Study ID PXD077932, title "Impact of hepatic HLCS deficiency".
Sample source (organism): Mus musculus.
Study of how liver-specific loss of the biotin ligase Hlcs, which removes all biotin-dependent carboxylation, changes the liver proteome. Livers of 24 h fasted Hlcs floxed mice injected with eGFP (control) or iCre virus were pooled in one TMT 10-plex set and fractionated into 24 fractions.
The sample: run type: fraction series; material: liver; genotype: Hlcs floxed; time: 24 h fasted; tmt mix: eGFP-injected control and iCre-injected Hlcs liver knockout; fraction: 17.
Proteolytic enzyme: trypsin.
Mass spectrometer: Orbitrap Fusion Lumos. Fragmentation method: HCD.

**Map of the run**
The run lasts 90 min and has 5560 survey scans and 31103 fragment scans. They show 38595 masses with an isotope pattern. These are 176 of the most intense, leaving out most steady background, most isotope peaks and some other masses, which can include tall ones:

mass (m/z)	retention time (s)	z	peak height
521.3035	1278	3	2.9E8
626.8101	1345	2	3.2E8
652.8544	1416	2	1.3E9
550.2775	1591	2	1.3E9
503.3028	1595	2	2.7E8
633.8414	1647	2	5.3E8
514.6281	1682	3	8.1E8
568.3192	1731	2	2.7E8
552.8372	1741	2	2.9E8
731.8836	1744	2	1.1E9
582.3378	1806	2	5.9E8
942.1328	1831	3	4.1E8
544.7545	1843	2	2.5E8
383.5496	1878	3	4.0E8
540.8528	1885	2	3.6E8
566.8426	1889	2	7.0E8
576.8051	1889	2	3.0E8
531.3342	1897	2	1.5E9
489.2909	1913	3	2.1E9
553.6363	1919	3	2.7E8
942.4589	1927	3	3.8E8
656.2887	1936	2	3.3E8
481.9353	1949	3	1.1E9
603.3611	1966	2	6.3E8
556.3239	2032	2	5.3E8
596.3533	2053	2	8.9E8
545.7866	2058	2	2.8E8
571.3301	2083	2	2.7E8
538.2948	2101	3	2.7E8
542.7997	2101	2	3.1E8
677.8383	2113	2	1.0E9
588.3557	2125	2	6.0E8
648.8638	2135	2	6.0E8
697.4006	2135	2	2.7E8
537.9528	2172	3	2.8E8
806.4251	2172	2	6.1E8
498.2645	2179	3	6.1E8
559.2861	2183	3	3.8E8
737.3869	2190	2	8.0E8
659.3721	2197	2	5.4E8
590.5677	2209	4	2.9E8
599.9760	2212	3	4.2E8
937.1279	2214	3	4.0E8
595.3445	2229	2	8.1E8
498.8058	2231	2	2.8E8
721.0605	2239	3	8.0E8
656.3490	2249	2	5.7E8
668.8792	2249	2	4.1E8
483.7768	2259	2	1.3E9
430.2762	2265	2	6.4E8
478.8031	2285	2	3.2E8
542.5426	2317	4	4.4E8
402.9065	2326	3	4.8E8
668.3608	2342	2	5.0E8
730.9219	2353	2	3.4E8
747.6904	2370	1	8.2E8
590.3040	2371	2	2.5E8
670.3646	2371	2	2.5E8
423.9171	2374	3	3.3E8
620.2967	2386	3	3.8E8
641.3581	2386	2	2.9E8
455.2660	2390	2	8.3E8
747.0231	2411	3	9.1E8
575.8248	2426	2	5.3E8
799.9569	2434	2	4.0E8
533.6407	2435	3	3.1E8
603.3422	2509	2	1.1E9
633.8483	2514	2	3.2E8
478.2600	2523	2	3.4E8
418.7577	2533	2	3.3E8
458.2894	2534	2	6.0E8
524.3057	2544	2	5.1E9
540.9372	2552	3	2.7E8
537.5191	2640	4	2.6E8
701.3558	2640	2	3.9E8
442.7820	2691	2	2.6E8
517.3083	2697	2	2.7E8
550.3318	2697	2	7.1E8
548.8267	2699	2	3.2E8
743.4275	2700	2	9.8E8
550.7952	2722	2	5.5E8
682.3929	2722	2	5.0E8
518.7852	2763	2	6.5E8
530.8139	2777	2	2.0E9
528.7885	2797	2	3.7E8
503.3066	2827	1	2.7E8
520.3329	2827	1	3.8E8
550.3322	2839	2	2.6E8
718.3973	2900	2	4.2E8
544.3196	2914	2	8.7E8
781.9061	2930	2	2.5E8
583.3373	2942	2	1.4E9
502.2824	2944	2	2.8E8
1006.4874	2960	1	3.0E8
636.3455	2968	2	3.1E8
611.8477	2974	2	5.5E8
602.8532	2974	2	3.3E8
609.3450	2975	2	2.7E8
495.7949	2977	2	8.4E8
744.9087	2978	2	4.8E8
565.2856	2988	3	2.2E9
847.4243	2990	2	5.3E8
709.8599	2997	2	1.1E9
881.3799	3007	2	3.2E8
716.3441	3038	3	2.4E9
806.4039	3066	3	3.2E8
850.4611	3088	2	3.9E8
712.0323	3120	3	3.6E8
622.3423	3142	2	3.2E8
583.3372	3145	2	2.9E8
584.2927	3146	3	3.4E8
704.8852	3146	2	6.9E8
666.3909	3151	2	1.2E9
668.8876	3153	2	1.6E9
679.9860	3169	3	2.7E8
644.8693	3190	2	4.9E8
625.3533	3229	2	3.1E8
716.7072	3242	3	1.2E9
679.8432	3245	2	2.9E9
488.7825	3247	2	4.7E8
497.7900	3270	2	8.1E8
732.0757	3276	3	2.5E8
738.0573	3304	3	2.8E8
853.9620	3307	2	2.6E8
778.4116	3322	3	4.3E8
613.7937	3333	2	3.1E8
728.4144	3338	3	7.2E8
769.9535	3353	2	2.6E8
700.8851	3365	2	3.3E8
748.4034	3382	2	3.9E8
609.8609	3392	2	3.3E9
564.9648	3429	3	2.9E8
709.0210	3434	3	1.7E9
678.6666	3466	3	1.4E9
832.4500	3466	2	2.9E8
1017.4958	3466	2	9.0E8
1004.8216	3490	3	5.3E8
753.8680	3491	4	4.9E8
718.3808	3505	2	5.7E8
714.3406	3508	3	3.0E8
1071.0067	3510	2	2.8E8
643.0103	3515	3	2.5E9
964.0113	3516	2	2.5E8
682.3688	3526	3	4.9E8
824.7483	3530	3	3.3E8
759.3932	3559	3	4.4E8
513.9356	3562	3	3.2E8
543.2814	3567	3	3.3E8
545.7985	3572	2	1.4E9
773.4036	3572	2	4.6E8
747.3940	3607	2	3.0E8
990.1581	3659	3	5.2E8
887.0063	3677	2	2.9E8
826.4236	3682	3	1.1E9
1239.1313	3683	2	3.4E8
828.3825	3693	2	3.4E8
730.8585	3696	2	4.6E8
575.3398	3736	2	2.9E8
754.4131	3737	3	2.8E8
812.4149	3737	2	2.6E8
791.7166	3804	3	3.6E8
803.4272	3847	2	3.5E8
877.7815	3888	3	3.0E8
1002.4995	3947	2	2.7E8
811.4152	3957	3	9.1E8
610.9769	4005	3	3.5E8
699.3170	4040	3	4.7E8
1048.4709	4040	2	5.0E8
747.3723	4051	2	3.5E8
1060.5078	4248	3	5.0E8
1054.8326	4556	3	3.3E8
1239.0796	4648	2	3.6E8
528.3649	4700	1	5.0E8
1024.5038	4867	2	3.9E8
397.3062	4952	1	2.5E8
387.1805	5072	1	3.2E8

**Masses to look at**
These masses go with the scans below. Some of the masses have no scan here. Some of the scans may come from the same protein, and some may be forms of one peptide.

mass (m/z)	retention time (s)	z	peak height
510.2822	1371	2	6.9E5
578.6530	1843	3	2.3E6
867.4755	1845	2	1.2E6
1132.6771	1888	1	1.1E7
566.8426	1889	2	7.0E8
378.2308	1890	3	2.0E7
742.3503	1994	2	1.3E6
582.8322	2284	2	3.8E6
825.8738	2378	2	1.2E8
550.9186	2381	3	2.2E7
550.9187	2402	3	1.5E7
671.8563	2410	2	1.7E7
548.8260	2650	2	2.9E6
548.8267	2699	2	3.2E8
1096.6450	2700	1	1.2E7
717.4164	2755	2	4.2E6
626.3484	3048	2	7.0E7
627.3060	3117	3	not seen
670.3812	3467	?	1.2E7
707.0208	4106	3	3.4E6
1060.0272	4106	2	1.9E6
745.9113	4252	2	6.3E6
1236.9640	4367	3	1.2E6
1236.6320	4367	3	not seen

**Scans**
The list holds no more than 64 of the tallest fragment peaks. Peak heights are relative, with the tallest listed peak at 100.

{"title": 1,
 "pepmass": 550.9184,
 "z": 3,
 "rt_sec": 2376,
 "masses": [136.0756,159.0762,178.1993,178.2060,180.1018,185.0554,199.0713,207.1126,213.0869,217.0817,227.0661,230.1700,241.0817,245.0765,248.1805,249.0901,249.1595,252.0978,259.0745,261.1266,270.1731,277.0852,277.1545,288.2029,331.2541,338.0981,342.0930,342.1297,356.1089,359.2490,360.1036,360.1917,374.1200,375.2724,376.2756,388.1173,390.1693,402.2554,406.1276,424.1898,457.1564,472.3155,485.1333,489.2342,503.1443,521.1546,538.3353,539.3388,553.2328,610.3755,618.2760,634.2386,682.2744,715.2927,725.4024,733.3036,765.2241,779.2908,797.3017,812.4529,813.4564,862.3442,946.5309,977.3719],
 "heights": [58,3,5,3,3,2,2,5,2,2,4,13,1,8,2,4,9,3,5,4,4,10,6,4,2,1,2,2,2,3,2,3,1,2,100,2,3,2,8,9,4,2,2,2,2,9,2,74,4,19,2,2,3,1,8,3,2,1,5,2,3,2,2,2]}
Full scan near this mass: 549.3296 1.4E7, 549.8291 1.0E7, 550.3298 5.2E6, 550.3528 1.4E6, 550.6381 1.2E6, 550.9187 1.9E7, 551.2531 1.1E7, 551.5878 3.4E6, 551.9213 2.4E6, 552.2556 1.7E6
Peak identities: 136.0756 = immonium Y, 217.0817 = int(ED-CO), 227.0661 = int(ED-H2O), 230.1700 = cleaved tag, 245.0765 = int(ED), 249.0901 = int(M(+15.99)E-CO), 249.1595 = a2+, 259.0745 = int(M(+15.99)E-H2O), 261.1266 = int(LM(+15.99)), 270.1731 = y2++, 277.0852 = int(M(+15.99)E), 277.1545 = b2+, 342.0930 = int(DED-H2O), 356.1089 = int(EED-H2O), 359.2490 = y1-NH3+, 360.1036 = int(DED), 360.1917 = b3-CH4SO+, 374.1200 = int(EED), 376.2756 = y1+, 388.1173 = int(M(+15.99)EE-H2O), 390.1693 = int(LM(+15.99)E), 406.1276 = int(M(+15.99)EE), 424.1898 = b3+, 489.2342 = b4-CH4SO+, 521.1546 = int(M(+15.99)EED), 539.3388 = y2+, 553.2328 = b4+, 610.3755 = y3+, 618.2760 = b5-CH4SO+, 682.2744 = b5+, 725.4024 = y4+, 733.3036 = b6-CH4SO+, 779.2908 = b6-H2O+, 797.3017 = b6+, 862.3442 = b7-CH4SO+, 977.3719 = b8-CH4SO+
Sequence: YLM(+15.99)EEDEDAYK(+229.16)
ID confidence: 99%
Protein: Large ribosomal subunit protein uL18 (Rpl5, P47962)

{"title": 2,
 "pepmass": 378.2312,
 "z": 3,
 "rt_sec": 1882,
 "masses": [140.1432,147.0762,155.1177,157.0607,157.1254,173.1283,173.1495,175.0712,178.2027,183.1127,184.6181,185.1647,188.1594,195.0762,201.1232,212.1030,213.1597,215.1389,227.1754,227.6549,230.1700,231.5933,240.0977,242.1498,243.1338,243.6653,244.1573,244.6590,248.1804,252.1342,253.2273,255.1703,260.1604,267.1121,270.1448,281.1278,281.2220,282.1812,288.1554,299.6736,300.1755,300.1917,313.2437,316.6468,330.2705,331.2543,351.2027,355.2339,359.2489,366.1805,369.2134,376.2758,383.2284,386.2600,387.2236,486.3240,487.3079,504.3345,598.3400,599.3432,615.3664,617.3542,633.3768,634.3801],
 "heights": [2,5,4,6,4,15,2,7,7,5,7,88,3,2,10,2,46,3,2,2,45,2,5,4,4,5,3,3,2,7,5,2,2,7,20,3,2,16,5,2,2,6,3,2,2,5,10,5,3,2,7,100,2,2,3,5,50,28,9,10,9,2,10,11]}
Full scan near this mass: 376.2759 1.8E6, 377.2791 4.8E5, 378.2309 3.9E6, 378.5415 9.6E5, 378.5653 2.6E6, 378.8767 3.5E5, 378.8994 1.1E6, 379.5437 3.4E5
Peak identities: 147.0762 = int(SS-CO), 157.0607 = int(SS-H2O), 173.1283 = int(IS-CO), 175.0712 = int(SS), 183.1127 = int(IS-H2O), 185.1647 = a2+, 201.1232 = int(IS), 213.1597 = b2+, 215.1389 = int(IE-CO), 230.1700 = cleaved tag, 243.1338 = int(IE), 244.1573 = y2-NH3++, 270.1448 = int(ISS-H2O), 282.1812 = b3-H2O+, 288.1554 = int(ISS), 300.1917 = b3+, 359.2489 = y1-NH3+, 369.2134 = b4-H2O+, 376.2758 = y1+, 387.2236 = b4+, 486.3240 = y2-H2O+, 487.3079 = y2-NH3+, 504.3345 = y2+, 615.3664 = y3-H2O+, 633.3768 = y3+
Sequence: VISSIEQK(+229.16)
ID confidence: 98%
Protein: 14-3-3 protein eta (Ywhah, P68510) (or a close relative)

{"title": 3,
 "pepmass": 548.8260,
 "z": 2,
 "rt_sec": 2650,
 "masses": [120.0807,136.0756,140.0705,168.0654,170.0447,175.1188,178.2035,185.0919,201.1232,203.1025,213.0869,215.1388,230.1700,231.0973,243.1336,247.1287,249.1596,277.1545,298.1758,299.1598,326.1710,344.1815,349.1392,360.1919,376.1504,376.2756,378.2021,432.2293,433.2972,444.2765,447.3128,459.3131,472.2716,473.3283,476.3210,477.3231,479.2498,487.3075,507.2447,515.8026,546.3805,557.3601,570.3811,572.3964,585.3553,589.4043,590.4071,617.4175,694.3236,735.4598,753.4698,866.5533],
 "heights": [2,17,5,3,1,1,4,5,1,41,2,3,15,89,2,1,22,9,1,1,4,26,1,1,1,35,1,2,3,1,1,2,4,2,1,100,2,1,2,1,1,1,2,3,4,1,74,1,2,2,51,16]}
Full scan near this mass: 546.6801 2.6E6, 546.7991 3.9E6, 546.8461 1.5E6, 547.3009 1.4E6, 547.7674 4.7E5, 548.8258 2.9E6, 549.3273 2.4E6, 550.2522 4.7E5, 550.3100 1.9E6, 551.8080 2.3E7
Peak identities: 136.0756 = immonium Y, 203.1025 = a2+, 213.0869 = b2-H2O+, 215.1388 = int(IT), 230.1700 = cleaved tag, 231.0973 = b2+, 243.1336 = int(EL), 249.1596 = int(LY-CO), 277.1545 = int(LY), 326.1710 = b3-H2O+, 344.1815 = b3+, 360.1919 = int(YIT-H2O), 376.2756 = y1+, 378.2021 = int(YIT), 459.3131 = y2-H2O+, 477.3231 = y2+, 479.2498 = a4+, 507.2447 = b4+, 572.3964 = y3-H2O+, 590.4071 = y3+, 735.4598 = y4-H2O+, 753.4698 = y4+, 866.5533 = y5+
Sequence: TELYITK(+229.16)
ID confidence: 98%
Protein: 11-beta-hydroxysteroid dehydrogenase 1 (Hsd11b1, P50172)

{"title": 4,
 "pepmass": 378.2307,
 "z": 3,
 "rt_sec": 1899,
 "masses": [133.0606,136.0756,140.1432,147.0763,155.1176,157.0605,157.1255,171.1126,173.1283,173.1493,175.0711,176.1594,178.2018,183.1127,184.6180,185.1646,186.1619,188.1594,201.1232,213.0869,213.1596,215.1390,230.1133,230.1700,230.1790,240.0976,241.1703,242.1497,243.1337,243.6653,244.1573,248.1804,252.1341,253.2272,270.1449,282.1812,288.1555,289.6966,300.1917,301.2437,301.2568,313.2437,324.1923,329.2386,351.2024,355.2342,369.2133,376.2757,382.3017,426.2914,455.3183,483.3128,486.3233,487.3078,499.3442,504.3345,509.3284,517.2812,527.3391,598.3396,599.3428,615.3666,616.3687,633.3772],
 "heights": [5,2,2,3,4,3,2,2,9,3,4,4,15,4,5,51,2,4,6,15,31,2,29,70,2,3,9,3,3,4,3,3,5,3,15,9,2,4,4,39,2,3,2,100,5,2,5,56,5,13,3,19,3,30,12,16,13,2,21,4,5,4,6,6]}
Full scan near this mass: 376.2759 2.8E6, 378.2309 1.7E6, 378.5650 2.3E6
Same precursor as scan 2 and at about the same time. The peaks in common include scan 2's b2+, b3+, y1+, y2+ and y3+.
Peak identities: 185.1646 = a2+, 213.1596 = b2+, 230.1700 = cleaved tag, 244.1573 = y2-NH3++, 270.1449 = int(ISS-H2O), 282.1812 = b3-H2O+, 288.1555 = int(ISS), 300.1917 = b3+, 369.2133 = b4-H2O+, 376.2757 = y1+, 486.3233 = y2-H2O+, 487.3078 = y2-NH3+, 504.3345 = y2+, 615.3666 = y3-H2O+, 633.3772 = y3+
Sequence: VISSIEQK(+229.16)
ID confidence: 98%
Protein: 14-3-3 protein eta (Ywhah, P68510) (or a close relative)

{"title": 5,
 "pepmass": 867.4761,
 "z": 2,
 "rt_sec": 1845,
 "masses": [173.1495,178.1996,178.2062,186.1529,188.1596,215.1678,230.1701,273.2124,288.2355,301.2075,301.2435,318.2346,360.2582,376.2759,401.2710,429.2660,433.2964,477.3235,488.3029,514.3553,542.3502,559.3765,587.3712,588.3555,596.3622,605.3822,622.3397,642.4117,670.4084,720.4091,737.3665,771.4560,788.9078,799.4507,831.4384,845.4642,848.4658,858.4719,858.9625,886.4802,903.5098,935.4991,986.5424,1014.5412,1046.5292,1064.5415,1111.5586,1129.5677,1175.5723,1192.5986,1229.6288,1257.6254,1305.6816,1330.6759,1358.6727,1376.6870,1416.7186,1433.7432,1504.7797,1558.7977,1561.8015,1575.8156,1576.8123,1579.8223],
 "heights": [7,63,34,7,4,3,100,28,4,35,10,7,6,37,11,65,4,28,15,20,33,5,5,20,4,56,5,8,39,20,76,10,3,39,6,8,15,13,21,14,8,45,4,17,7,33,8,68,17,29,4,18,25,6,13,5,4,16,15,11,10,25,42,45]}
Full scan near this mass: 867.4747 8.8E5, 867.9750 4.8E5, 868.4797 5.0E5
Peak identities: 230.1701 = cleaved tag, 273.2124 = a1+, 301.2075 = b1+, 376.2759 = y1+, 401.2710 = a2+, 429.2660 = b2+, 477.3235 = y2+, 514.3553 = a3+, 542.3502 = b3+, 587.3712 = y3-H2O+, 588.3555 = y3-NH3+, 605.3822 = y3+, 642.4117 = a4+, 670.4084 = b4+, 720.4091 = y4+, 771.4560 = a5+, 799.4507 = b5+, 831.4384 = y5-NH3+, 848.4658 = y5+, 858.4719 = prec-H2O++, 858.9625 = prec-NH3++, 886.4802 = b6+, 935.4991 = y6+, 986.5424 = a7+, 1014.5412 = b7+, 1046.5292 = y7-H2O+, 1064.5415 = y7+, 1111.5586 = b8-H2O+, 1129.5677 = b8+, 1175.5723 = y8-NH3+, 1192.5986 = y8+, 1229.6288 = a9+, 1257.6254 = b9+, 1305.6816 = y9+, 1330.6759 = a10+, 1358.6727 = b10+, 1416.7186 = y10-NH3+, 1433.7432 = y10+
Sequence: (+229.16)-AQLQESQDQTK(+229.16)
ID confidence: 99%
Protein: Golgb1 protein (Golgb1, B2RWW2)

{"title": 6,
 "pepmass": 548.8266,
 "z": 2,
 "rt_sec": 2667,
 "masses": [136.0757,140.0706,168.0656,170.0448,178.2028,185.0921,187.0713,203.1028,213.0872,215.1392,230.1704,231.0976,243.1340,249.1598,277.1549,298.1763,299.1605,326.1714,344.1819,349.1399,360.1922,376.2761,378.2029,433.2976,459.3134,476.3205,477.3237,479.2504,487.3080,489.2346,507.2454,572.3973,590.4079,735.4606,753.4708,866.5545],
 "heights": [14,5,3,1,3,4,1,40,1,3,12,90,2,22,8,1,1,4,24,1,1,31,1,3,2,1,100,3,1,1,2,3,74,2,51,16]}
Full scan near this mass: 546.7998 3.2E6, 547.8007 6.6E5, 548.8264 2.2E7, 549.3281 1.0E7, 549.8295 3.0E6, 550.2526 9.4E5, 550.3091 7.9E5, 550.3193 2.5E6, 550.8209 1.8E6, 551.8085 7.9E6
Same precursor as scan 3 and at about the same time. Recurring here: that scan's b2+, b3+, b4+, y1+, y2+, y3+, y4+ and y5+.
Peak identities: 136.0757 = immonium Y, 203.1028 = a2+, 213.0872 = b2-H2O+, 215.1392 = int(IT), 230.1704 = cleaved tag, 231.0976 = b2+, 243.1340 = int(EL), 249.1598 = int(LY-CO), 277.1549 = int(LY), 326.1714 = b3-H2O+, 344.1819 = b3+, 360.1922 = int(YIT-H2O), 376.2761 = y1+, 378.2029 = int(YIT), 459.3134 = y2-H2O+, 477.3237 = y2+, 479.2504 = a4+, 489.2346 = b4-H2O+, 507.2454 = b4+, 572.3973 = y3-H2O+, 590.4079 = y3+, 735.4606 = y4-H2O+, 753.4708 = y4+, 866.5545 = y5+
Sequence: TELYITK(+229.16)
ID confidence: 99%
Protein: 11-beta-hydroxysteroid dehydrogenase 1 (Hsd11b1, P50172)

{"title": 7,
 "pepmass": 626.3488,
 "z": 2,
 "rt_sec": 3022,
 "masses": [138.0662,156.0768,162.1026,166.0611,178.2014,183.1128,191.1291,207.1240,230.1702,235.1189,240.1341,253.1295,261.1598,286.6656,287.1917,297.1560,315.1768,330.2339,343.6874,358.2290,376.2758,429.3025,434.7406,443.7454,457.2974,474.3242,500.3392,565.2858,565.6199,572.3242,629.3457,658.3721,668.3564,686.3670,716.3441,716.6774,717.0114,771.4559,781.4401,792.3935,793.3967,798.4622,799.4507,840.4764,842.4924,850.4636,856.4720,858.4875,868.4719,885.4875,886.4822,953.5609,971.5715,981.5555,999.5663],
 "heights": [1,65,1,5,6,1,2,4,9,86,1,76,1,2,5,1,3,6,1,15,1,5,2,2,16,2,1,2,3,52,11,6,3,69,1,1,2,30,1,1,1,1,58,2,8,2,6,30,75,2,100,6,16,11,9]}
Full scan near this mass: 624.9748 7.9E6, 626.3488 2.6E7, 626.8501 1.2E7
Peak identities: 138.0662 = y1-H2O+, 156.0768 = y1+, 230.1702 = cleaved tag, 235.1189 = y2-H2O+, 253.1295 = y2+, 287.1917 = b1+, 330.2339 = a2+, 358.2290 = b2+, 429.3025 = a3+, 457.2974 = b3+, 572.3242 = b4+, 629.3457 = b5+, 658.3721 = a6+, 668.3564 = b6-H2O+, 686.3670 = b6+, 771.4559 = a7+, 781.4401 = b7-H2O+, 799.4507 = b7+, 858.4875 = a8+, 868.4719 = b8-H2O+, 886.4822 = b8+, 971.5715 = a9+, 981.5555 = b9-H2O+, 999.5663 = b9+
Sequence: (+229.16)-GAVDGGLSIPH
ID confidence: 99%
Protein: Large ribosomal subunit protein uL18 (Rpl5, P47962)

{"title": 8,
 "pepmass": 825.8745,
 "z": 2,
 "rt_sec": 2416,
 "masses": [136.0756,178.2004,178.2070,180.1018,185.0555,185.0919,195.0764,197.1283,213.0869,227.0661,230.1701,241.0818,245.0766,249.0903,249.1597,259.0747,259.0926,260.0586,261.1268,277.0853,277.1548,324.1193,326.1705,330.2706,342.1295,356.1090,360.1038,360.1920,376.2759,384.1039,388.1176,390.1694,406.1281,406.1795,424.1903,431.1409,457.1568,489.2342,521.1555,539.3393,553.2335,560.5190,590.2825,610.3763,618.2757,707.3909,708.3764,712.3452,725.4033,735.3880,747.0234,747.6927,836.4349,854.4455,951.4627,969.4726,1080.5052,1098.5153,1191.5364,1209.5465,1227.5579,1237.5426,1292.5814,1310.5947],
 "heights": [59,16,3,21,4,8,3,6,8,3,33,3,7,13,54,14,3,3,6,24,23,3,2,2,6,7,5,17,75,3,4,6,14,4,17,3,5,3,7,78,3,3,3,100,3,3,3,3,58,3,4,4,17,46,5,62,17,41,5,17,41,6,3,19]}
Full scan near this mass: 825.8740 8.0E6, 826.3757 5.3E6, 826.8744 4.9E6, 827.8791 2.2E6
Same neutral mass as scan 1, at another charge. Shared peaks include that scan's b2+, b3+, b4+, y1+, y2+, y3+ and y4+.
Peak identities: 136.0756 = immonium Y, 227.0661 = int(ED-H2O), 230.1701 = cleaved tag, 241.0818 = int(EE-H2O), 245.0766 = int(ED), 249.0903 = int(M(+15.99)E-CO), 249.1597 = a2+, 259.0747 = int(M(+15.99)E-H2O), 259.0926 = int(EE), 261.1268 = int(LM(+15.99)), 277.0853 = int(M(+15.99)E), 277.1548 = b2+, 360.1038 = int(DED), 360.1920 = b3-CH4SO+, 376.2759 = y1+, 388.1176 = int(M(+15.99)EE-H2O), 390.1694 = int(LM(+15.99)E), 406.1281 = int(M(+15.99)EE), 406.1795 = b3-H2O+, 424.1903 = b3+, 431.1409 = int(DEDA), 489.2342 = b4-CH4SO+, 521.1555 = int(M(+15.99)EED), 539.3393 = y2+, 553.2335 = b4+, 610.3763 = y3+, 618.2757 = b5-CH4SO+, 707.3909 = y4-H2O+, 708.3764 = y4-NH3+, 725.4033 = y4+, 836.4349 = y5-H2O+, 854.4455 = y5+, 951.4627 = y6-H2O+, 969.4726 = y6+, 1080.5052 = y7-H2O+, 1098.5153 = y7+, 1209.5465 = y8-H2O+, 1227.5579 = y8+, 1310.5947 = y9-CH4SO+
Sequence: YLM(+15.99)EEDEDAYK(+229.16)
ID confidence: 99%
Protein: Large ribosomal subunit protein uL18 (Rpl5, P47962)

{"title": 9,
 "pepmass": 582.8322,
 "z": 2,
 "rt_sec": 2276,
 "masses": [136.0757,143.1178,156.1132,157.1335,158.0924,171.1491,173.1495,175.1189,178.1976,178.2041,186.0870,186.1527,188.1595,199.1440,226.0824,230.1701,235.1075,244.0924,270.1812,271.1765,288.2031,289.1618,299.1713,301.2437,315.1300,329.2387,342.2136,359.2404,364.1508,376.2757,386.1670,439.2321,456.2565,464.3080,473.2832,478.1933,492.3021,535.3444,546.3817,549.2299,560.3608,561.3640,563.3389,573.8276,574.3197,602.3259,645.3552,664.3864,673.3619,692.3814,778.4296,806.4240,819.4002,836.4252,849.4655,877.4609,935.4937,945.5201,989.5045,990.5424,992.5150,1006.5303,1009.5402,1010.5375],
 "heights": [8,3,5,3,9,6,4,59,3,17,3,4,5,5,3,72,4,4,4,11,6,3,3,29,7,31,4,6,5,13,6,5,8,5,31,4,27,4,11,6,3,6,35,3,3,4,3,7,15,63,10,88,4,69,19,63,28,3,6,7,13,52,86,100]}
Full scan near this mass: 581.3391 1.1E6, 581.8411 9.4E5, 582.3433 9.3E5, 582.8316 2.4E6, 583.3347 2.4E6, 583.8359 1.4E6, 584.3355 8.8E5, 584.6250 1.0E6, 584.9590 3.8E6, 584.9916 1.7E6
Peak identities: 136.0757 = immonium Y, 158.0924 = y1-NH3+, 175.1189 = y1+, 186.0870 = int(NA), 226.0824 = int(EN-H2O), 230.1701 = cleaved tag, 235.1075 = int(YA), 244.0924 = int(EN), 271.1765 = y2-NH3+, 288.2031 = y2+, 299.1713 = int(NAI), 301.2437 = a1+, 315.1300 = int(AEN), 329.2387 = b1+, 342.2136 = y3-NH3+, 359.2404 = y3+, 364.1508 = int(YAE), 386.1670 = int(AENA), 456.2565 = y4-NH3+, 464.3080 = a2+, 473.2832 = y4+, 478.1933 = int(YAEN), 492.3021 = b2+, 535.3444 = a3+, 563.3389 = b3+, 573.8276 = prec-H2O++, 574.3197 = prec-NH3++, 602.3259 = y5+, 664.3864 = a4+, 673.3619 = y6+, 692.3814 = b4+, 778.4296 = a5+, 806.4240 = b5+, 819.4002 = y7-NH3+, 836.4252 = y7+, 849.4655 = a6+, 877.4609 = b6+, 990.5424 = b7+
Sequence: (+229.16)-VYAENAIR
ID confidence: 99%
Protein: Charged multivesicular body protein 1a (Chmp1a, Q921W0)

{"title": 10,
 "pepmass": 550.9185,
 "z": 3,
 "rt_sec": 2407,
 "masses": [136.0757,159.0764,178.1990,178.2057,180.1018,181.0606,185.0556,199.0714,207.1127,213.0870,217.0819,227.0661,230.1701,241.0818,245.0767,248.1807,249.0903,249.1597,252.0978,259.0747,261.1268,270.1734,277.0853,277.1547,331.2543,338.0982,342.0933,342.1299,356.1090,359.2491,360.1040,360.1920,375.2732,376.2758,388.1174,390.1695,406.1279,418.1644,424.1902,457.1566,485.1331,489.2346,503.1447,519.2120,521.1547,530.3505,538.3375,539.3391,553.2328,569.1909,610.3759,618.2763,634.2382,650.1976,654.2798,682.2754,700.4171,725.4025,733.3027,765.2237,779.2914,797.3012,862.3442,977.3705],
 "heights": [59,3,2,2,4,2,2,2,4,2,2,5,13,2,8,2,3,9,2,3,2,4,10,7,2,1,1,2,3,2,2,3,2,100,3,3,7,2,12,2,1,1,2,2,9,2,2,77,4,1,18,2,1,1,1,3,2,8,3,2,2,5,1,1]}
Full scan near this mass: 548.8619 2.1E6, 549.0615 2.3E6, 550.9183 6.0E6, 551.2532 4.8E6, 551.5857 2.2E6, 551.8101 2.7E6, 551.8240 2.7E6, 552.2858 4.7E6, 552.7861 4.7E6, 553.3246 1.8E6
The same precursor as scan 1. Shared peaks include that scan's b4+, b5+, b6+, y1+, y2+, y2++, y3+ and y4+.
Peak identities: 136.0757 = immonium Y, 217.0819 = int(ED-CO), 227.0661 = int(ED-H2O), 230.1701 = cleaved tag, 245.0767 = int(ED), 249.0903 = int(M(+15.99)E-CO), 249.1597 = a2+, 259.0747 = int(M(+15.99)E-H2O), 261.1268 = int(LM(+15.99)), 270.1734 = y2++, 277.0853 = int(M(+15.99)E), 277.1547 = b2+, 342.0933 = int(DED-H2O), 359.2491 = y1-NH3+, 360.1040 = int(DED), 360.1920 = b3-CH4SO+, 376.2758 = y1+, 388.1174 = int(M(+15.99)EE-H2O), 390.1695 = int(LM(+15.99)E), 406.1279 = int(M(+15.99)EE), 424.1902 = b3+, 489.2346 = b4-CH4SO+, 519.2120 = int(LM(+15.99)EE), 521.1547 = int(M(+15.99)EED), 539.3391 = y2+, 553.2328 = b4+, 610.3759 = y3+, 618.2763 = b5-CH4SO+, 654.2798 = a5+, 682.2754 = b5+, 725.4025 = y4+, 733.3027 = b6-CH4SO+, 779.2914 = b6-H2O+, 797.3012 = b6+, 862.3442 = b7-CH4SO+, 977.3705 = b8-CH4SO+
Sequence: YLM(+15.99)EEDEDAYK(+229.16)
ID confidence: 99%
Protein: Large ribosomal subunit protein uL18 (Rpl5, P47962)

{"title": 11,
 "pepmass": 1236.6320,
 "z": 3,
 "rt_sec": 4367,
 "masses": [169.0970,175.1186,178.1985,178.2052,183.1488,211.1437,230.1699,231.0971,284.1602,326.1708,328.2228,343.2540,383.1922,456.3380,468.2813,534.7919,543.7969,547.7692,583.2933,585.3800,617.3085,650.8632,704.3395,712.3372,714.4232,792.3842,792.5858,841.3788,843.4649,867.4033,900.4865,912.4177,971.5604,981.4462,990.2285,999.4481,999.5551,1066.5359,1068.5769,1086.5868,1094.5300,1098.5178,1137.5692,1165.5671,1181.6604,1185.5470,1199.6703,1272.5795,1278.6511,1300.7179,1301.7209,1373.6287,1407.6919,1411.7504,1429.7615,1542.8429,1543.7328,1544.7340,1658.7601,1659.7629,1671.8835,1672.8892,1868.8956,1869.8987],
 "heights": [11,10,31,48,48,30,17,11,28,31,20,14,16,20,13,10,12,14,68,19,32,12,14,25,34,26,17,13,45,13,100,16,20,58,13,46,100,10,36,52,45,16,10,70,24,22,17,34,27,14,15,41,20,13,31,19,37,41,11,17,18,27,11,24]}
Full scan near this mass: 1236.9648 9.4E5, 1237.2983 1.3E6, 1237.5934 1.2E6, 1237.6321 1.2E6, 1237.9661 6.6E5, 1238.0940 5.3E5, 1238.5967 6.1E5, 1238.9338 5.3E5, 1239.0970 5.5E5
Peak identities: 169.0970 = int(PA), 175.1186 = y1+, 183.1488 = int(PL-CO), 211.1437 = int(PL), 230.1699 = cleaved tag, 231.0971 = int(TE), 326.1708 = int(PLD), 343.2540 = b1+, 383.1922 = int(PLDG), 456.3380 = b2+, 583.2933 = y5+, 585.3800 = b3+, 712.3372 = y6+, 714.4232 = b4+, 841.3788 = y7+, 843.4649 = b5+, 900.4865 = b6+, 912.4177 = y8+, 971.5604 = a7+, 981.4462 = y9-H2O+, 999.4481 = y9+, 999.5551 = b7+, 1068.5769 = b8-H2O+, 1086.5868 = b8+, 1098.5178 = y10+, 1181.6604 = b9-H2O+, 1185.5470 = y11+, 1199.6703 = b9+, 1272.5795 = y12+, 1300.7179 = b10+, 1301.7209 = b10+ isotope, 1373.6287 = y13+, 1411.7504 = b11-H2O+, 1429.7615 = b11+, 1542.8429 = b12+, 1543.7328 = y15+, 1544.7340 = y15+ isotope, 1658.7601 = y16+, 1659.7629 = y16+ isotope, 1671.8835 = b13+, 1672.8892 = b13+ isotope, 1868.8956 = y18+, 1869.8987 = y18+ isotope
Sequence: (+229.16)-LLEEEGVSLTELEPAPLDGLTSSVSAEEPSSHR
ID confidence: 99%
Protein: Cytosolic iron-sulfur assembly component 3 (Ciao3, Q7TMW6)
Looks chimeric with: (+229.16)-GGTGDSYNLAIESAC(+57.02)TFGDPIV (2+), giving 328.2228 = y3+, 617.3085 = b5+, 704.3395 = b6+, 867.4033 = b7+, 1094.5300 = b9+, 1165.5671 = b10+, 1278.6511 = b11+, 1407.6919 = b12+

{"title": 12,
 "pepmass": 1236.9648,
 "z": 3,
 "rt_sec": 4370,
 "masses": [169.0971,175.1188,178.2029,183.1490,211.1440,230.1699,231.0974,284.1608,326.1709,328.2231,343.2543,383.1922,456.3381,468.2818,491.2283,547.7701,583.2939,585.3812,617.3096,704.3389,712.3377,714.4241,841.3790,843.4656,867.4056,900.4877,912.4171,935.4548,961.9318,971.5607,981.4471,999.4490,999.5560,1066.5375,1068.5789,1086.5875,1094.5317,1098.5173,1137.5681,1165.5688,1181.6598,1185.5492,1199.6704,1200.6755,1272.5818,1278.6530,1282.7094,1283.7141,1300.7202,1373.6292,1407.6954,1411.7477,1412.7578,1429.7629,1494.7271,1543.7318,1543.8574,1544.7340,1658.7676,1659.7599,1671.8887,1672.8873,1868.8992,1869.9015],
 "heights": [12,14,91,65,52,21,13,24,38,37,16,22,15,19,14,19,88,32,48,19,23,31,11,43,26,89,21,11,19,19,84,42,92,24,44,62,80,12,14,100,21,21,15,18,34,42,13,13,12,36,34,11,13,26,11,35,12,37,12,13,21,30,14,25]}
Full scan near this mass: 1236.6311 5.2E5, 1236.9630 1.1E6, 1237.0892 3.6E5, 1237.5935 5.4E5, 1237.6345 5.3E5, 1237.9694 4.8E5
Peak identities: 169.0971 = int(PA), 175.1188 = y1+, 183.1490 = int(PL-CO), 211.1440 = int(PL), 230.1699 = cleaved tag, 231.0974 = int(TE), 326.1709 = int(PLD), 343.2543 = b1+, 383.1922 = int(PLDG), 456.3381 = b2+, 583.2939 = y5+, 585.3812 = b3+, 712.3377 = y6+, 714.4241 = b4+, 841.3790 = y7+, 843.4656 = b5+, 900.4877 = b6+, 912.4171 = y8+, 971.5607 = a7+, 981.4471 = y9-H2O+, 999.4490 = y9+, 999.5560 = b7+, 1068.5789 = b8-H2O+, 1086.5875 = b8+, 1098.5173 = y10+, 1181.6598 = b9-H2O+, 1185.5492 = y11+, 1199.6704 = b9+, 1200.6755 = b9+ isotope, 1272.5818 = y12+, 1282.7094 = b10-H2O+, 1283.7141 = b10-H2O+ isotope, 1300.7202 = b10+, 1373.6292 = y13+, 1411.7477 = b11-H2O+, 1412.7578 = b11-H2O+ isotope, 1429.7629 = b11+, 1543.7318 = y15+, 1544.7340 = y15+ isotope, 1658.7676 = y16+, 1659.7599 = y16+ isotope, 1671.8887 = b13+, 1672.8873 = b13+ isotope, 1868.8992 = y18+, 1869.9015 = y18+ isotope
Sequence: (+229.16)-LLEEEGVSLTELEPAPLDGLTSSVSAEEPSSHR with an M+1 precursor
ID confidence: 99%
Protein: Cytosolic iron-sulfur assembly component 3 (Ciao3, Q7TMW6)

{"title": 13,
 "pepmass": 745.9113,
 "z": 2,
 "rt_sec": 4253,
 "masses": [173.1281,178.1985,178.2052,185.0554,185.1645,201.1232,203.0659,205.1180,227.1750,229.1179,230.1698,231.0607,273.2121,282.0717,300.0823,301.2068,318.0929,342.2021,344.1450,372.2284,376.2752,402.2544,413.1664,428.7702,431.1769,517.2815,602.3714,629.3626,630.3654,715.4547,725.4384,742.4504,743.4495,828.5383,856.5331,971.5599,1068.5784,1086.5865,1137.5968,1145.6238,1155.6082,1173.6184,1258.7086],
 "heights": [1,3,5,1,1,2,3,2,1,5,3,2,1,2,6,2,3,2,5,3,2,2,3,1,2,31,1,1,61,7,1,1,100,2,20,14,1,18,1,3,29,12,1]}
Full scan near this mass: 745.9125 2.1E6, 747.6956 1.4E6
Peak identities: 173.1281 = int(SL-CO), 185.0554 = int(DS-H2O), 201.1232 = int(SL), 203.0659 = int(DS), 205.1180 = y2+, 227.1750 = int(LL), 229.1179 = int(DL), 230.1698 = cleaved tag, 231.0607 = int(DD), 273.2121 = a1+, 300.0823 = int(DDS-H2O), 301.2068 = b1+, 318.0929 = int(DDS), 342.2021 = int(DLL), 344.1450 = int(LDD), 402.2544 = b2+, 431.1769 = int(LDDS), 517.2815 = b3+, 602.3714 = a4+, 630.3654 = b4+, 715.4547 = a5+, 725.4384 = b5-H2O+, 743.4495 = b5+, 828.5383 = a6+, 856.5331 = b6+, 971.5599 = b7+, 1068.5784 = b8-H2O+, 1086.5865 = b8+, 1145.6238 = a9+, 1155.6082 = b9-H2O+, 1173.6184 = b9+
Sequence: (+229.16)-ATDLLLDDSLVS
ID confidence: 99%
Protein: Peroxiredoxin-5, mitochondrial (Prdx5, P99029)

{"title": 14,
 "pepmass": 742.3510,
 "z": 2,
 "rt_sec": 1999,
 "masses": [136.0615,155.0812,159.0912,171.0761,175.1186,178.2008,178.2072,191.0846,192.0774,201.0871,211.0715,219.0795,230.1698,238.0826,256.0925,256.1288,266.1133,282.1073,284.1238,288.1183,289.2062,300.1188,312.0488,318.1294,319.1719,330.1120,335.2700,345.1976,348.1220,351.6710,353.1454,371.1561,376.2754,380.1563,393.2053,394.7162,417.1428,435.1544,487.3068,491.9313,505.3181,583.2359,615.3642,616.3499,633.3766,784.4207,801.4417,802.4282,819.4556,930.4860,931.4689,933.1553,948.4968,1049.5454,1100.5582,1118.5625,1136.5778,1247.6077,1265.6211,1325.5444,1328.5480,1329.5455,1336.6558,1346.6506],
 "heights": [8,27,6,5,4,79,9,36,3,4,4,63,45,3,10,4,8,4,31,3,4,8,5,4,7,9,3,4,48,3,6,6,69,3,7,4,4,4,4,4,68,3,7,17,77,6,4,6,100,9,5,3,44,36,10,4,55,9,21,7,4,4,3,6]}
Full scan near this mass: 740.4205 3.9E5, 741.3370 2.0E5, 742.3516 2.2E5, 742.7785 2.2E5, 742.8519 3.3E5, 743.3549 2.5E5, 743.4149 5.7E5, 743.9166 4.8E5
Peak identities: 155.0812 = b2-CH4SO+, 159.0912 = immonium W, 191.0846 = a2+, 201.0871 = int(AE), 219.0795 = b2+, 230.1698 = cleaved tag, 284.1238 = b3-CH4SO+, 288.1183 = int(AES), 300.1188 = int(EST-H2O), 318.1294 = int(EST), 330.1120 = b3-H2O+, 348.1220 = b3+, 371.1561 = b4-CH4SO+, 376.2754 = y1+, 417.1428 = b4-H2O+, 435.1544 = b4+, 487.3068 = y2-H2O+, 505.3181 = y2+, 615.3642 = y3-H2O+, 616.3499 = y3-NH3+, 633.3766 = y3+, 801.4417 = y4-H2O+, 802.4282 = y4-NH3+, 819.4556 = y4+, 930.4860 = y5-H2O+, 931.4689 = y5-NH3+, 948.4968 = y5+, 1049.5454 = y6+, 1118.5625 = y7-H2O+, 1136.5778 = y7+, 1247.6077 = y8-H2O+, 1265.6211 = y8+, 1336.6558 = y9+
Sequence: M(+15.99)AESTEWQEK(+229.16)
ID confidence: 99%
Protein: Golgb1 protein (Golgb1, B2RWW2)

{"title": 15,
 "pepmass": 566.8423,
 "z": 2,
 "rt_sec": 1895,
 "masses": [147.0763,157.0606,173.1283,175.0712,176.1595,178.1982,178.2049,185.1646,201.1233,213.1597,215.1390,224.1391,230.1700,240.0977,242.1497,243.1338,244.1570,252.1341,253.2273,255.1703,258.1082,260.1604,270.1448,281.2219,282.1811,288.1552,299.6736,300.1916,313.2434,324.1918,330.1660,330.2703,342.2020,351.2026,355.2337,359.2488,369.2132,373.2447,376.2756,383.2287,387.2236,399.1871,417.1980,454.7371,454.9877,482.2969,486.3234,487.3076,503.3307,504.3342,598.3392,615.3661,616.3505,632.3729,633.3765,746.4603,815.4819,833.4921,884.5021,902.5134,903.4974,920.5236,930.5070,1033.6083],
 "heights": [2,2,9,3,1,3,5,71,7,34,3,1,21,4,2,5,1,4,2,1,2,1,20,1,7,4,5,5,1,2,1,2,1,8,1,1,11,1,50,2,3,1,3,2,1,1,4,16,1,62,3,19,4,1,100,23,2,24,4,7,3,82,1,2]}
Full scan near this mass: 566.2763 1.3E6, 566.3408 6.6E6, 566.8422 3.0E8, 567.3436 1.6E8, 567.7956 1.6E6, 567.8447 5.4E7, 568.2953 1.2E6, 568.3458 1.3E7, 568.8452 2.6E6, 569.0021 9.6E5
The same neutral mass as scan 4, in a different charge state and at about the same time. Shared peaks include scan 4's b2+, b3+, y1+, y2+ and y3+.
Peak identities: 147.0763 = int(SS-CO), 157.0606 = int(SS-H2O), 173.1283 = int(IS-CO), 175.0712 = int(SS), 185.1646 = a2+, 201.1233 = int(IS), 213.1597 = b2+, 215.1390 = int(IE-CO), 230.1700 = cleaved tag, 240.0977 = int(EQ-H2O), 243.1338 = int(IE), 258.1082 = int(EQ), 270.1448 = int(ISS-H2O), 282.1811 = b3-H2O+, 288.1552 = int(ISS), 300.1916 = b3+, 330.1660 = int(SIE), 359.2488 = y1-NH3+, 369.2132 = b4-H2O+, 376.2756 = y1+, 387.2236 = b4+, 417.1980 = int(SSIE), 482.2969 = b5-H2O+, 486.3234 = y2-H2O+, 487.3076 = y2-NH3+, 504.3342 = y2+, 615.3661 = y3-H2O+, 616.3505 = y3-NH3+, 633.3765 = y3+, 746.4603 = y4+, 815.4819 = y5-H2O+, 833.4921 = y5+, 902.5134 = y6-H2O+, 903.4974 = y6-NH3+, 920.5236 = y6+, 1033.6083 = y7+
Sequence: VISSIEQK(+229.16)
ID confidence: 98%
Protein: 14-3-3 protein eta (Ywhah, P68510) (or a close relative)

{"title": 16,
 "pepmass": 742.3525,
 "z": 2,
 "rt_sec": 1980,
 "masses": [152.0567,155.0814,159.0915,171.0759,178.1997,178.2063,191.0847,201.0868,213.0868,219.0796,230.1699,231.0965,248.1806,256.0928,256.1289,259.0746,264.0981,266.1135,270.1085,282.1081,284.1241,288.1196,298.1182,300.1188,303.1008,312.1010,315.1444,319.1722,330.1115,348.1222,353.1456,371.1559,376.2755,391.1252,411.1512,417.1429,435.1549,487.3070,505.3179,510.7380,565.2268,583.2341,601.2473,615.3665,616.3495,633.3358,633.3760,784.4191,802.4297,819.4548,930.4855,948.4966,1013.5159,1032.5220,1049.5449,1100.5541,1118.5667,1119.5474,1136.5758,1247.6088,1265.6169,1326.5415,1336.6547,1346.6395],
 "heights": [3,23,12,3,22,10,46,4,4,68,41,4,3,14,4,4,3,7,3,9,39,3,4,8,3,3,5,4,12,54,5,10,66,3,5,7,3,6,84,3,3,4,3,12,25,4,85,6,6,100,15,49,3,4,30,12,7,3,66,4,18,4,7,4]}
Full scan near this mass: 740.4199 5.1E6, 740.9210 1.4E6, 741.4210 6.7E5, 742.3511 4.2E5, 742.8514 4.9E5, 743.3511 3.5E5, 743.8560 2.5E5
The same precursor as scan 14 and at about the same time. Recurring here: that scan's y2+, y3+, y4+, y5+, y6+, y7+, y8+ and y9+.
Peak identities: 155.0814 = b2-CH4SO+, 159.0915 = immonium W, 191.0847 = a2+, 201.0868 = int(AE), 213.0868 = int(TE-H2O), 219.0796 = b2+, 230.1699 = cleaved tag, 231.0965 = int(TE), 270.1085 = int(AES-H2O), 284.1241 = b3-CH4SO+, 288.1196 = int(AES), 315.1444 = int(WQ), 330.1115 = b3-H2O+, 348.1222 = b3+, 371.1559 = b4-CH4SO+, 376.2755 = y1+, 417.1429 = b4-H2O+, 435.1549 = b4+, 487.3070 = y2-H2O+, 505.3179 = y2+, 601.2473 = b6-CH4SO+, 615.3665 = y3-H2O+, 616.3495 = y3-NH3+, 633.3760 = y3+, 802.4297 = y4-NH3+, 819.4548 = y4+, 930.4855 = y5-H2O+, 948.4966 = y5+, 1032.5220 = y6-NH3+, 1049.5449 = y6+, 1118.5667 = y7-H2O+, 1119.5474 = y7-NH3+, 1136.5758 = y7+, 1247.6088 = y8-H2O+, 1265.6169 = y8+, 1336.6547 = y9+
Sequence: M(+15.99)AESTEWQEK(+229.16)
ID confidence: 99%
Protein: Golgb1 protein (Golgb1, B2RWW2)

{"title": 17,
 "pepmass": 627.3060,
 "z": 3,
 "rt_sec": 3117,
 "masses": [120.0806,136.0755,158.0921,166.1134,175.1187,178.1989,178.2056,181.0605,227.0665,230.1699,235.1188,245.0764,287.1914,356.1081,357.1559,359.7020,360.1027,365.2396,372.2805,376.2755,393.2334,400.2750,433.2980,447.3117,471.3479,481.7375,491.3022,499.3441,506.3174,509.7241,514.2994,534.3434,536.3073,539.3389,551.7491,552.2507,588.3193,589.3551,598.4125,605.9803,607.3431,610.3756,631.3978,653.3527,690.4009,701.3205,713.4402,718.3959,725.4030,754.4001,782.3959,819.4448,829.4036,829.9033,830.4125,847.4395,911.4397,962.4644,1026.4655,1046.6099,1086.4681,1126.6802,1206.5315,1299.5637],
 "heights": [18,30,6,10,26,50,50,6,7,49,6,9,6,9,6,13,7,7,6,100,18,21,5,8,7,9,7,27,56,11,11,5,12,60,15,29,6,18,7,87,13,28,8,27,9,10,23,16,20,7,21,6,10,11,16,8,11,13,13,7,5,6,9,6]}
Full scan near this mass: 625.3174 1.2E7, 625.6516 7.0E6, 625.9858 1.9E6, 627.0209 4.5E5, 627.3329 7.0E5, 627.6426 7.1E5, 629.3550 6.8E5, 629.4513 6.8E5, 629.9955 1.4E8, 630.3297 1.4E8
Against scan 8, the neutral mass is about 229.16 Da heavier. The peaks in common include scan 8's y1+, y2+, y3+ and y4+. Shifted by that mass: scan 8's b2+ to 506.3174, b3+ to 653.3527, b4+ to 782.3959.
Peak identities: 136.0755 = immonium Y, 230.1699 = cleaved tag, 360.1027 = int(DED), 365.2396 = a1+, 376.2755 = y1+, 393.2334 = b1+, 506.3174 = b2+, 539.3389 = y2+, 589.3551 = b3-CH4SO+, 610.3756 = y3+, 653.3527 = b3+, 718.3959 = b4-CH4SO+, 725.4030 = y4+, 754.4001 = a4+, 782.3959 = b4+, 847.4395 = b5-CH4SO+, 911.4397 = b5+, 962.4644 = b6-CH4SO+, 1026.4655 = b6+, 1206.5315 = b8-CH4SO+
Sequence: (+229.16)-YLM(+15.99)EEDEDAYK(+229.16)
ID confidence: 99%
Protein: Large ribosomal subunit protein uL18 (Rpl5, P47962)

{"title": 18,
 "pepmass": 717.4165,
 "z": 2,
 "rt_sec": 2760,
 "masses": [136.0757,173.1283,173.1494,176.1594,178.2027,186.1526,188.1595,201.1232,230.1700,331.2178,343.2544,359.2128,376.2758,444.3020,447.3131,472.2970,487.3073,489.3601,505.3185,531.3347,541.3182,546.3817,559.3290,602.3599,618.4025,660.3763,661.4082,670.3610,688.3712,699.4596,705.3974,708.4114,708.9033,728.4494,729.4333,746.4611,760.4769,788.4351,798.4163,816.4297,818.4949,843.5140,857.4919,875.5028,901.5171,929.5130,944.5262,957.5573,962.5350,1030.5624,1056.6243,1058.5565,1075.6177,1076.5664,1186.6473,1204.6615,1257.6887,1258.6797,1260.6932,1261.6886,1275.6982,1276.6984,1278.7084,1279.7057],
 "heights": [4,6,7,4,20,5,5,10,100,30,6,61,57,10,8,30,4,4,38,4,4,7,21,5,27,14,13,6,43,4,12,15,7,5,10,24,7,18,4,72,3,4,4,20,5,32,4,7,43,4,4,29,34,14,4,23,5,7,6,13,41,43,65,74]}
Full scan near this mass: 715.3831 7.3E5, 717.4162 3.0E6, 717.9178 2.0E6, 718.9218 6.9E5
Peak identities: 173.1283 = int(LS-CO), 201.1232 = int(LS), 230.1700 = cleaved tag, 331.2178 = a1+, 359.2128 = b1+, 376.2758 = y1+, 444.3020 = a2+, 472.2970 = b2+, 487.3073 = y2-H2O+, 505.3185 = y2+, 531.3347 = a3+, 541.3182 = b3-H2O+, 559.3290 = b3+, 618.4025 = y3+, 660.3763 = a4+, 670.3610 = b4-H2O+, 688.3712 = b4+, 708.4114 = prec-H2O++, 708.9033 = prec-NH3++, 728.4494 = y4-H2O+, 729.4333 = y4-NH3+, 746.4611 = y4+, 788.4351 = a5+, 798.4163 = b5-H2O+, 816.4297 = b5+, 857.4919 = y5-H2O+, 875.5028 = y5+, 901.5171 = a6+, 929.5130 = b6+, 944.5262 = y6-H2O+, 962.5350 = y6+, 1030.5624 = a7+, 1058.5565 = b7+, 1075.6177 = y7+
Sequence: (+229.16)-ELSEQIEK(+229.16)
ID confidence: 99%
Protein: Ezrin (Ezr, P26040)

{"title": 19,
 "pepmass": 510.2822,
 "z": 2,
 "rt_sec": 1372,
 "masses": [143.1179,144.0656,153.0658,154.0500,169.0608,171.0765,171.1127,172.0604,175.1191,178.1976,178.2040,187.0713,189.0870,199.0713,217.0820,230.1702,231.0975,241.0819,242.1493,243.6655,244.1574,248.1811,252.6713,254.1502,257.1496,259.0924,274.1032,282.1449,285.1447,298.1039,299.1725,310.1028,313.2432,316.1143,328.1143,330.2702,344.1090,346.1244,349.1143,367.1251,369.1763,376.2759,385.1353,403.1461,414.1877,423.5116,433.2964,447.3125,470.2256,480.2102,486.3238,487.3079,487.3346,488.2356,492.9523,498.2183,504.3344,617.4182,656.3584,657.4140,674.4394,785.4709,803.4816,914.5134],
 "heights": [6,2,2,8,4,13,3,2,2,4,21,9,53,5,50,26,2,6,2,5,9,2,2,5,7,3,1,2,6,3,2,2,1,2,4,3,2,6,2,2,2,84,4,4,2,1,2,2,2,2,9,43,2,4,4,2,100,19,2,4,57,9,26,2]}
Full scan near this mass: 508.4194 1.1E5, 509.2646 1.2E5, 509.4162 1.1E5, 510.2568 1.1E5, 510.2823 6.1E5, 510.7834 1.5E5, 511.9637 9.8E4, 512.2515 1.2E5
Peak identities: 143.1179 = int(GL-CO), 169.0608 = int(EG-H2O), 171.1127 = int(GL), 187.0713 = int(EG), 189.0870 = a2+, 199.0713 = b2-H2O+, 217.0820 = b2+, 230.1702 = cleaved tag, 231.0975 = int(EE-CO), 241.0819 = int(EE-H2O), 242.1493 = int(LQ), 259.0924 = int(EE), 298.1039 = int(EEG-H2O), 299.1725 = int(GLQ), 316.1143 = int(EEG), 328.1143 = b3-H2O+, 346.1244 = b3+, 376.2759 = y1+, 385.1353 = b4-H2O+, 403.1461 = b4+, 486.3238 = y2-H2O+, 487.3079 = y2-NH3+, 498.2183 = b5-H2O+, 504.3344 = y2+, 617.4182 = y3+, 657.4140 = y4-NH3+, 674.4394 = y4+, 785.4709 = y5-H2O+, 803.4816 = y5+, 914.5134 = y6-H2O+
Sequence: SEEGLQK(+229.16)
ID confidence: 99%
Protein: 11-beta-hydroxysteroid dehydrogenase 1 (Hsd11b1, P50172)

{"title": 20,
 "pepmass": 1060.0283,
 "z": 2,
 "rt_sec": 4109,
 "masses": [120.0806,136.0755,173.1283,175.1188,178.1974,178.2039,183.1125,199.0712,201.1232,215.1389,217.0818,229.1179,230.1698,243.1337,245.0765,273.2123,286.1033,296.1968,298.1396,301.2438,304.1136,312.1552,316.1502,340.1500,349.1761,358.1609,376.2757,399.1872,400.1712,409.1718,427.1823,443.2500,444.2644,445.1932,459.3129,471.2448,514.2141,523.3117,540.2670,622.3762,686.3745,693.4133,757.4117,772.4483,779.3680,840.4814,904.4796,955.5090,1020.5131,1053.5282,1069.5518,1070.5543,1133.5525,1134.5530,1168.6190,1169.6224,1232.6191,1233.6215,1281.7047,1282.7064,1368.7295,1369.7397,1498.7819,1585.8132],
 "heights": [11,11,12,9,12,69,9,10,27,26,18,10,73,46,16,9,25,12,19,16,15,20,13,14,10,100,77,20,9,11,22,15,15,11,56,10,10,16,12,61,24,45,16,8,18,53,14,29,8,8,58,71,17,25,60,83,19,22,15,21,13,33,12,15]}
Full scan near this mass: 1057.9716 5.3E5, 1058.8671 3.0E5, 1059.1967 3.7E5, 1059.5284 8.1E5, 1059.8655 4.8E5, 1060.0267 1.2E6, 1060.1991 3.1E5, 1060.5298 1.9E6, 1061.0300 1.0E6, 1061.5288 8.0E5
Peak identities: 120.0806 = immonium F, 136.0755 = immonium Y, 215.1389 = a2+, 230.1698 = cleaved tag, 243.1337 = b2+, 286.1033 = int(SES-H2O), 298.1396 = int(DLS-H2O), 304.1136 = int(SES), 316.1502 = int(DLS), 340.1500 = b3-H2O+, 358.1609 = b3+, 376.2757 = y1+, 443.2500 = a4+, 445.1932 = int(EDLS), 459.3129 = y2-CH4SO+, 471.2448 = b4+, 523.3117 = y2+, 540.2670 = b5-H2O+, 622.3762 = y3-CH4SO+, 686.3745 = y3+, 693.4133 = y4-CH4SO+, 757.4117 = y4+, 840.4814 = y5-CH4SO+, 904.4796 = y5+, 955.5090 = y6-CH4SO+, 1069.5518 = y7-CH4SO+, 1070.5543 = y7-CH4SO+ isotope, 1133.5525 = y7+, 1168.6190 = y8-CH4SO+, 1169.6224 = y8-CH4SO+ isotope, 1232.6191 = y8+, 1233.6215 = y8+ isotope, 1281.7047 = y9-CH4SO+, 1282.7064 = y9-CH4SO+ isotope, 1368.7295 = y10-CH4SO+
Sequence: LEDLSESIVNDFAYM(+15.99)K(+229.16)
ID confidence: 99%
Protein: Transmembrane emp24 domain-containing protein 10 (Tmed10, Q9D1D4)

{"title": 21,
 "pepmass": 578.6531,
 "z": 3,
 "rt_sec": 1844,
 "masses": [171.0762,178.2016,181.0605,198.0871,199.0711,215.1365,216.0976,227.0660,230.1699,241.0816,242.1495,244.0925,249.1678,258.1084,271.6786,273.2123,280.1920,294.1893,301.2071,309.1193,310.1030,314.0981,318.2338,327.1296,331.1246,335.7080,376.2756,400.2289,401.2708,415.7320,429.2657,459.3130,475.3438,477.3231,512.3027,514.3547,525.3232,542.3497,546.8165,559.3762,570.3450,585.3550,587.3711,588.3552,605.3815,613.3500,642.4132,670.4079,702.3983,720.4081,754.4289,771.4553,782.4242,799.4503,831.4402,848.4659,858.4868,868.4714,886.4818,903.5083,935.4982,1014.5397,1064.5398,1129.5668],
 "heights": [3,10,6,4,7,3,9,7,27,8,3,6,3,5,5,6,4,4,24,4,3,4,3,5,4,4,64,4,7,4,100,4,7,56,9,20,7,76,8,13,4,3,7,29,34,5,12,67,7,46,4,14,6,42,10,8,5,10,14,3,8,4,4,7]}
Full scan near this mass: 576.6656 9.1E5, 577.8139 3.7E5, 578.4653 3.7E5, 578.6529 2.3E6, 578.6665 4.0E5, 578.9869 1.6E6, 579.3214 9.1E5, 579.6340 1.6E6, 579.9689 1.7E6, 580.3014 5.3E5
The same neutral mass as scan 5, at another charge and at about the same time. The peaks in common include scan 5's b8+, y1+, y2+, y3+, y4+, y5+, y6+ and y7+.
Peak identities: 198.0871 = int(SQ-H2O), 216.0976 = int(SQ), 230.1699 = cleaved tag, 242.1495 = int(QL), 244.0925 = int(QD), 258.1084 = int(QE), 273.2123 = a1+, 294.1893 = y3-H2O++, 301.2071 = b1+, 331.1246 = int(SQD), 376.2756 = y1+, 401.2708 = a2+, 415.7320 = y5-H2O++, 429.2657 = b2+, 459.3130 = y2-H2O+, 477.3231 = y2+, 514.3547 = a3+, 525.3232 = b3-NH3+, 542.3497 = b3+, 587.3711 = y3-H2O+, 588.3552 = y3-NH3+, 605.3815 = y3+, 642.4132 = a4+, 670.4079 = b4+, 702.3983 = y4-H2O+, 720.4081 = y4+, 771.4553 = a5+, 782.4242 = b5-NH3+, 799.4503 = b5+, 831.4402 = y5-NH3+, 848.4659 = y5+, 858.4868 = a6+, 868.4714 = b6-H2O+, 886.4818 = b6+, 935.4982 = y6+, 1014.5397 = b7+, 1064.5398 = y7+, 1129.5668 = b8+
Sequence: (+229.16)-AQLQESQDQTK(+229.16)
ID confidence: 99%
Protein: Golgb1 protein (Golgb1, B2RWW2)

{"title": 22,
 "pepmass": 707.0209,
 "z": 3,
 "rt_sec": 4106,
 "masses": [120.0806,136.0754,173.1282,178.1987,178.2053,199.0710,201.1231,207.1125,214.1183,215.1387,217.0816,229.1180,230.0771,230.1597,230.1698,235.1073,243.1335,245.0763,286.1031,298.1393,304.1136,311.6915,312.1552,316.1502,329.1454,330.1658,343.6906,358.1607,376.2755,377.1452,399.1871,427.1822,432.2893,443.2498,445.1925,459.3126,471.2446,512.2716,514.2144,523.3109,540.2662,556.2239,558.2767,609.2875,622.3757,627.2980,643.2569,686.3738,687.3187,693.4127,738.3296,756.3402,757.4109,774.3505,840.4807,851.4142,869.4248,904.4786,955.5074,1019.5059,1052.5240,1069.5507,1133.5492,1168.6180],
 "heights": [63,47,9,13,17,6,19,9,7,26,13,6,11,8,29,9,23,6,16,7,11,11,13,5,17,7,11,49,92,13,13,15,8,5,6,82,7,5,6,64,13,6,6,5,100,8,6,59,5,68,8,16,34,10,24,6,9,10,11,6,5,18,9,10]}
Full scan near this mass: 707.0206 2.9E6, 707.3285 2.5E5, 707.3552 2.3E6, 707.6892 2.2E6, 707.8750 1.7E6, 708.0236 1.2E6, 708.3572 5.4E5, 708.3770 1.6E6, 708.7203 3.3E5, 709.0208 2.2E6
Same neutral mass as scan 20, at another charge and at about the same time. Recurring here: that scan's b3+, b4+, y1+, y2+, y3+, y4+, y5+ and y7+.
Peak identities: 120.0806 = immonium F, 136.0754 = immonium Y, 173.1282 = int(LS-CO), 199.0710 = int(SE-H2O), 201.1231 = int(LS), 207.1125 = int(AY-CO), 214.1183 = int(VN), 215.1387 = a2+, 217.0816 = int(SE), 229.1180 = int(DL), 230.0771 = int(ND), 230.1698 = cleaved tag, 235.1073 = int(AY), 243.1335 = b2+, 245.0763 = int(ED), 286.1031 = int(SES-H2O), 298.1393 = int(DLS-H2O), 304.1136 = int(SES), 311.6915 = y3-CH4SO++, 316.1502 = int(DLS), 329.1454 = int(VND), 330.1658 = a3+, 343.6906 = y3++, 358.1607 = b3+, 376.2755 = y1+, 377.1452 = int(NDF), 443.2498 = a4+, 445.1925 = int(EDLS), 459.3126 = y2-CH4SO+, 471.2446 = b4+, 523.3109 = y2+, 540.2662 = b5-H2O+, 558.2767 = b5+, 622.3757 = y3-CH4SO+, 686.3738 = y3+, 687.3187 = b6+, 693.4127 = y4-CH4SO+, 756.3402 = b7-H2O+, 757.4109 = y4+, 774.3505 = b7+, 840.4807 = y5-CH4SO+, 869.4248 = b8-H2O+, 904.4786 = y5+, 955.5074 = y6-CH4SO+, 1019.5059 = y6+, 1069.5507 = y7-CH4SO+, 1133.5492 = y7+, 1168.6180 = y8-CH4SO+
Sequence: LEDLSESIVNDFAYM(+15.99)K(+229.16)
ID confidence: 99%
Protein: Transmembrane emp24 domain-containing protein 10 (Tmed10, Q9D1D4)

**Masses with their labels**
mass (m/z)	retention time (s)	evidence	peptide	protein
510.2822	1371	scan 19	SEEGLQK(+229.16)	Hsd11b1
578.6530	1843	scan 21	(+229.16)-AQLQESQDQTK(+229.16)	Golgb1
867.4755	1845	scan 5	(+229.16)-AQLQESQDQTK(+229.16)	Golgb1
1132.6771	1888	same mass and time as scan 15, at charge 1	VISSIEQK(+229.16)	Ywhah (or a close relative)
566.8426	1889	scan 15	VISSIEQK(+229.16)	Ywhah (or a close relative)
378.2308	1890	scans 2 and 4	VISSIEQK(+229.16)	Ywhah (or a close relative)
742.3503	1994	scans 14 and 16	M(+15.99)AESTEWQEK(+229.16)	Golgb1
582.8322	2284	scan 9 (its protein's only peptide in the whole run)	(+229.16)-VYAENAIR	Chmp1a (rests on one peptide)
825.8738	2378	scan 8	YLM(+15.99)EEDEDAYK(+229.16)	Rpl5
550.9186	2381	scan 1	YLM(+15.99)EEDEDAYK(+229.16)	Rpl5
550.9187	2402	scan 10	YLM(+15.99)EEDEDAYK(+229.16)	Rpl5
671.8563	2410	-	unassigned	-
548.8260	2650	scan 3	TELYITK(+229.16)	Hsd11b1
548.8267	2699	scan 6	TELYITK(+229.16)	Hsd11b1
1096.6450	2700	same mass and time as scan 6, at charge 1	TELYITK(+229.16)	Hsd11b1
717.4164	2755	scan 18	(+229.16)-ELSEQIEK(+229.16)	Ezr
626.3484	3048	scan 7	(+229.16)-GAVDGGLSIPH	Rpl5
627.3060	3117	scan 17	(+229.16)-YLM(+15.99)EEDEDAYK(+229.16)	Rpl5
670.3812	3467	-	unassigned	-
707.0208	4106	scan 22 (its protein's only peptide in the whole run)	LEDLSESIVNDFAYM(+15.99)K(+229.16)	Tmed10 (rests on one peptide)
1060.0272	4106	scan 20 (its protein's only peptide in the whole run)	LEDLSESIVNDFAYM(+15.99)K(+229.16)	Tmed10 (rests on one peptide)
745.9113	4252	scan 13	(+229.16)-ATDLLLDDSLVS	Prdx5
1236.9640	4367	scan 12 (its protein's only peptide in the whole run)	(+229.16)-LLEEEGVSLTELEPAPLDGLTSSVSAEEPSSHR with an M+1 precursor	Ciao3 (rests on one peptide)
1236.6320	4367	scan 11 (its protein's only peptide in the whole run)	(+229.16)-LLEEEGVSLTELEPAPLDGLTSSVSAEEPSSHR	Ciao3 (rests on one peptide)

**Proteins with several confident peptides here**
- Scans 1, 7, 8, 10 and 17: 2 peptides of Large ribosomal subunit protein uL18 (Rpl5, P47962). These scans cover residues 165-175 and 210-220 of its 297 residues.
- Scans 3, 6 and 19: 2 peptides of 11-beta-hydroxysteroid dehydrogenase 1 (Hsd11b1, P50172). These scans cover residues 67-73 and 199-205 of its 292 residues.
- Scans 5, 14, 16 and 21: 2 peptides of Golgb1 protein (Golgb1, B2RWW2). These scans cover residues 1587-1596 and 2899-2909 of its 3238 residues.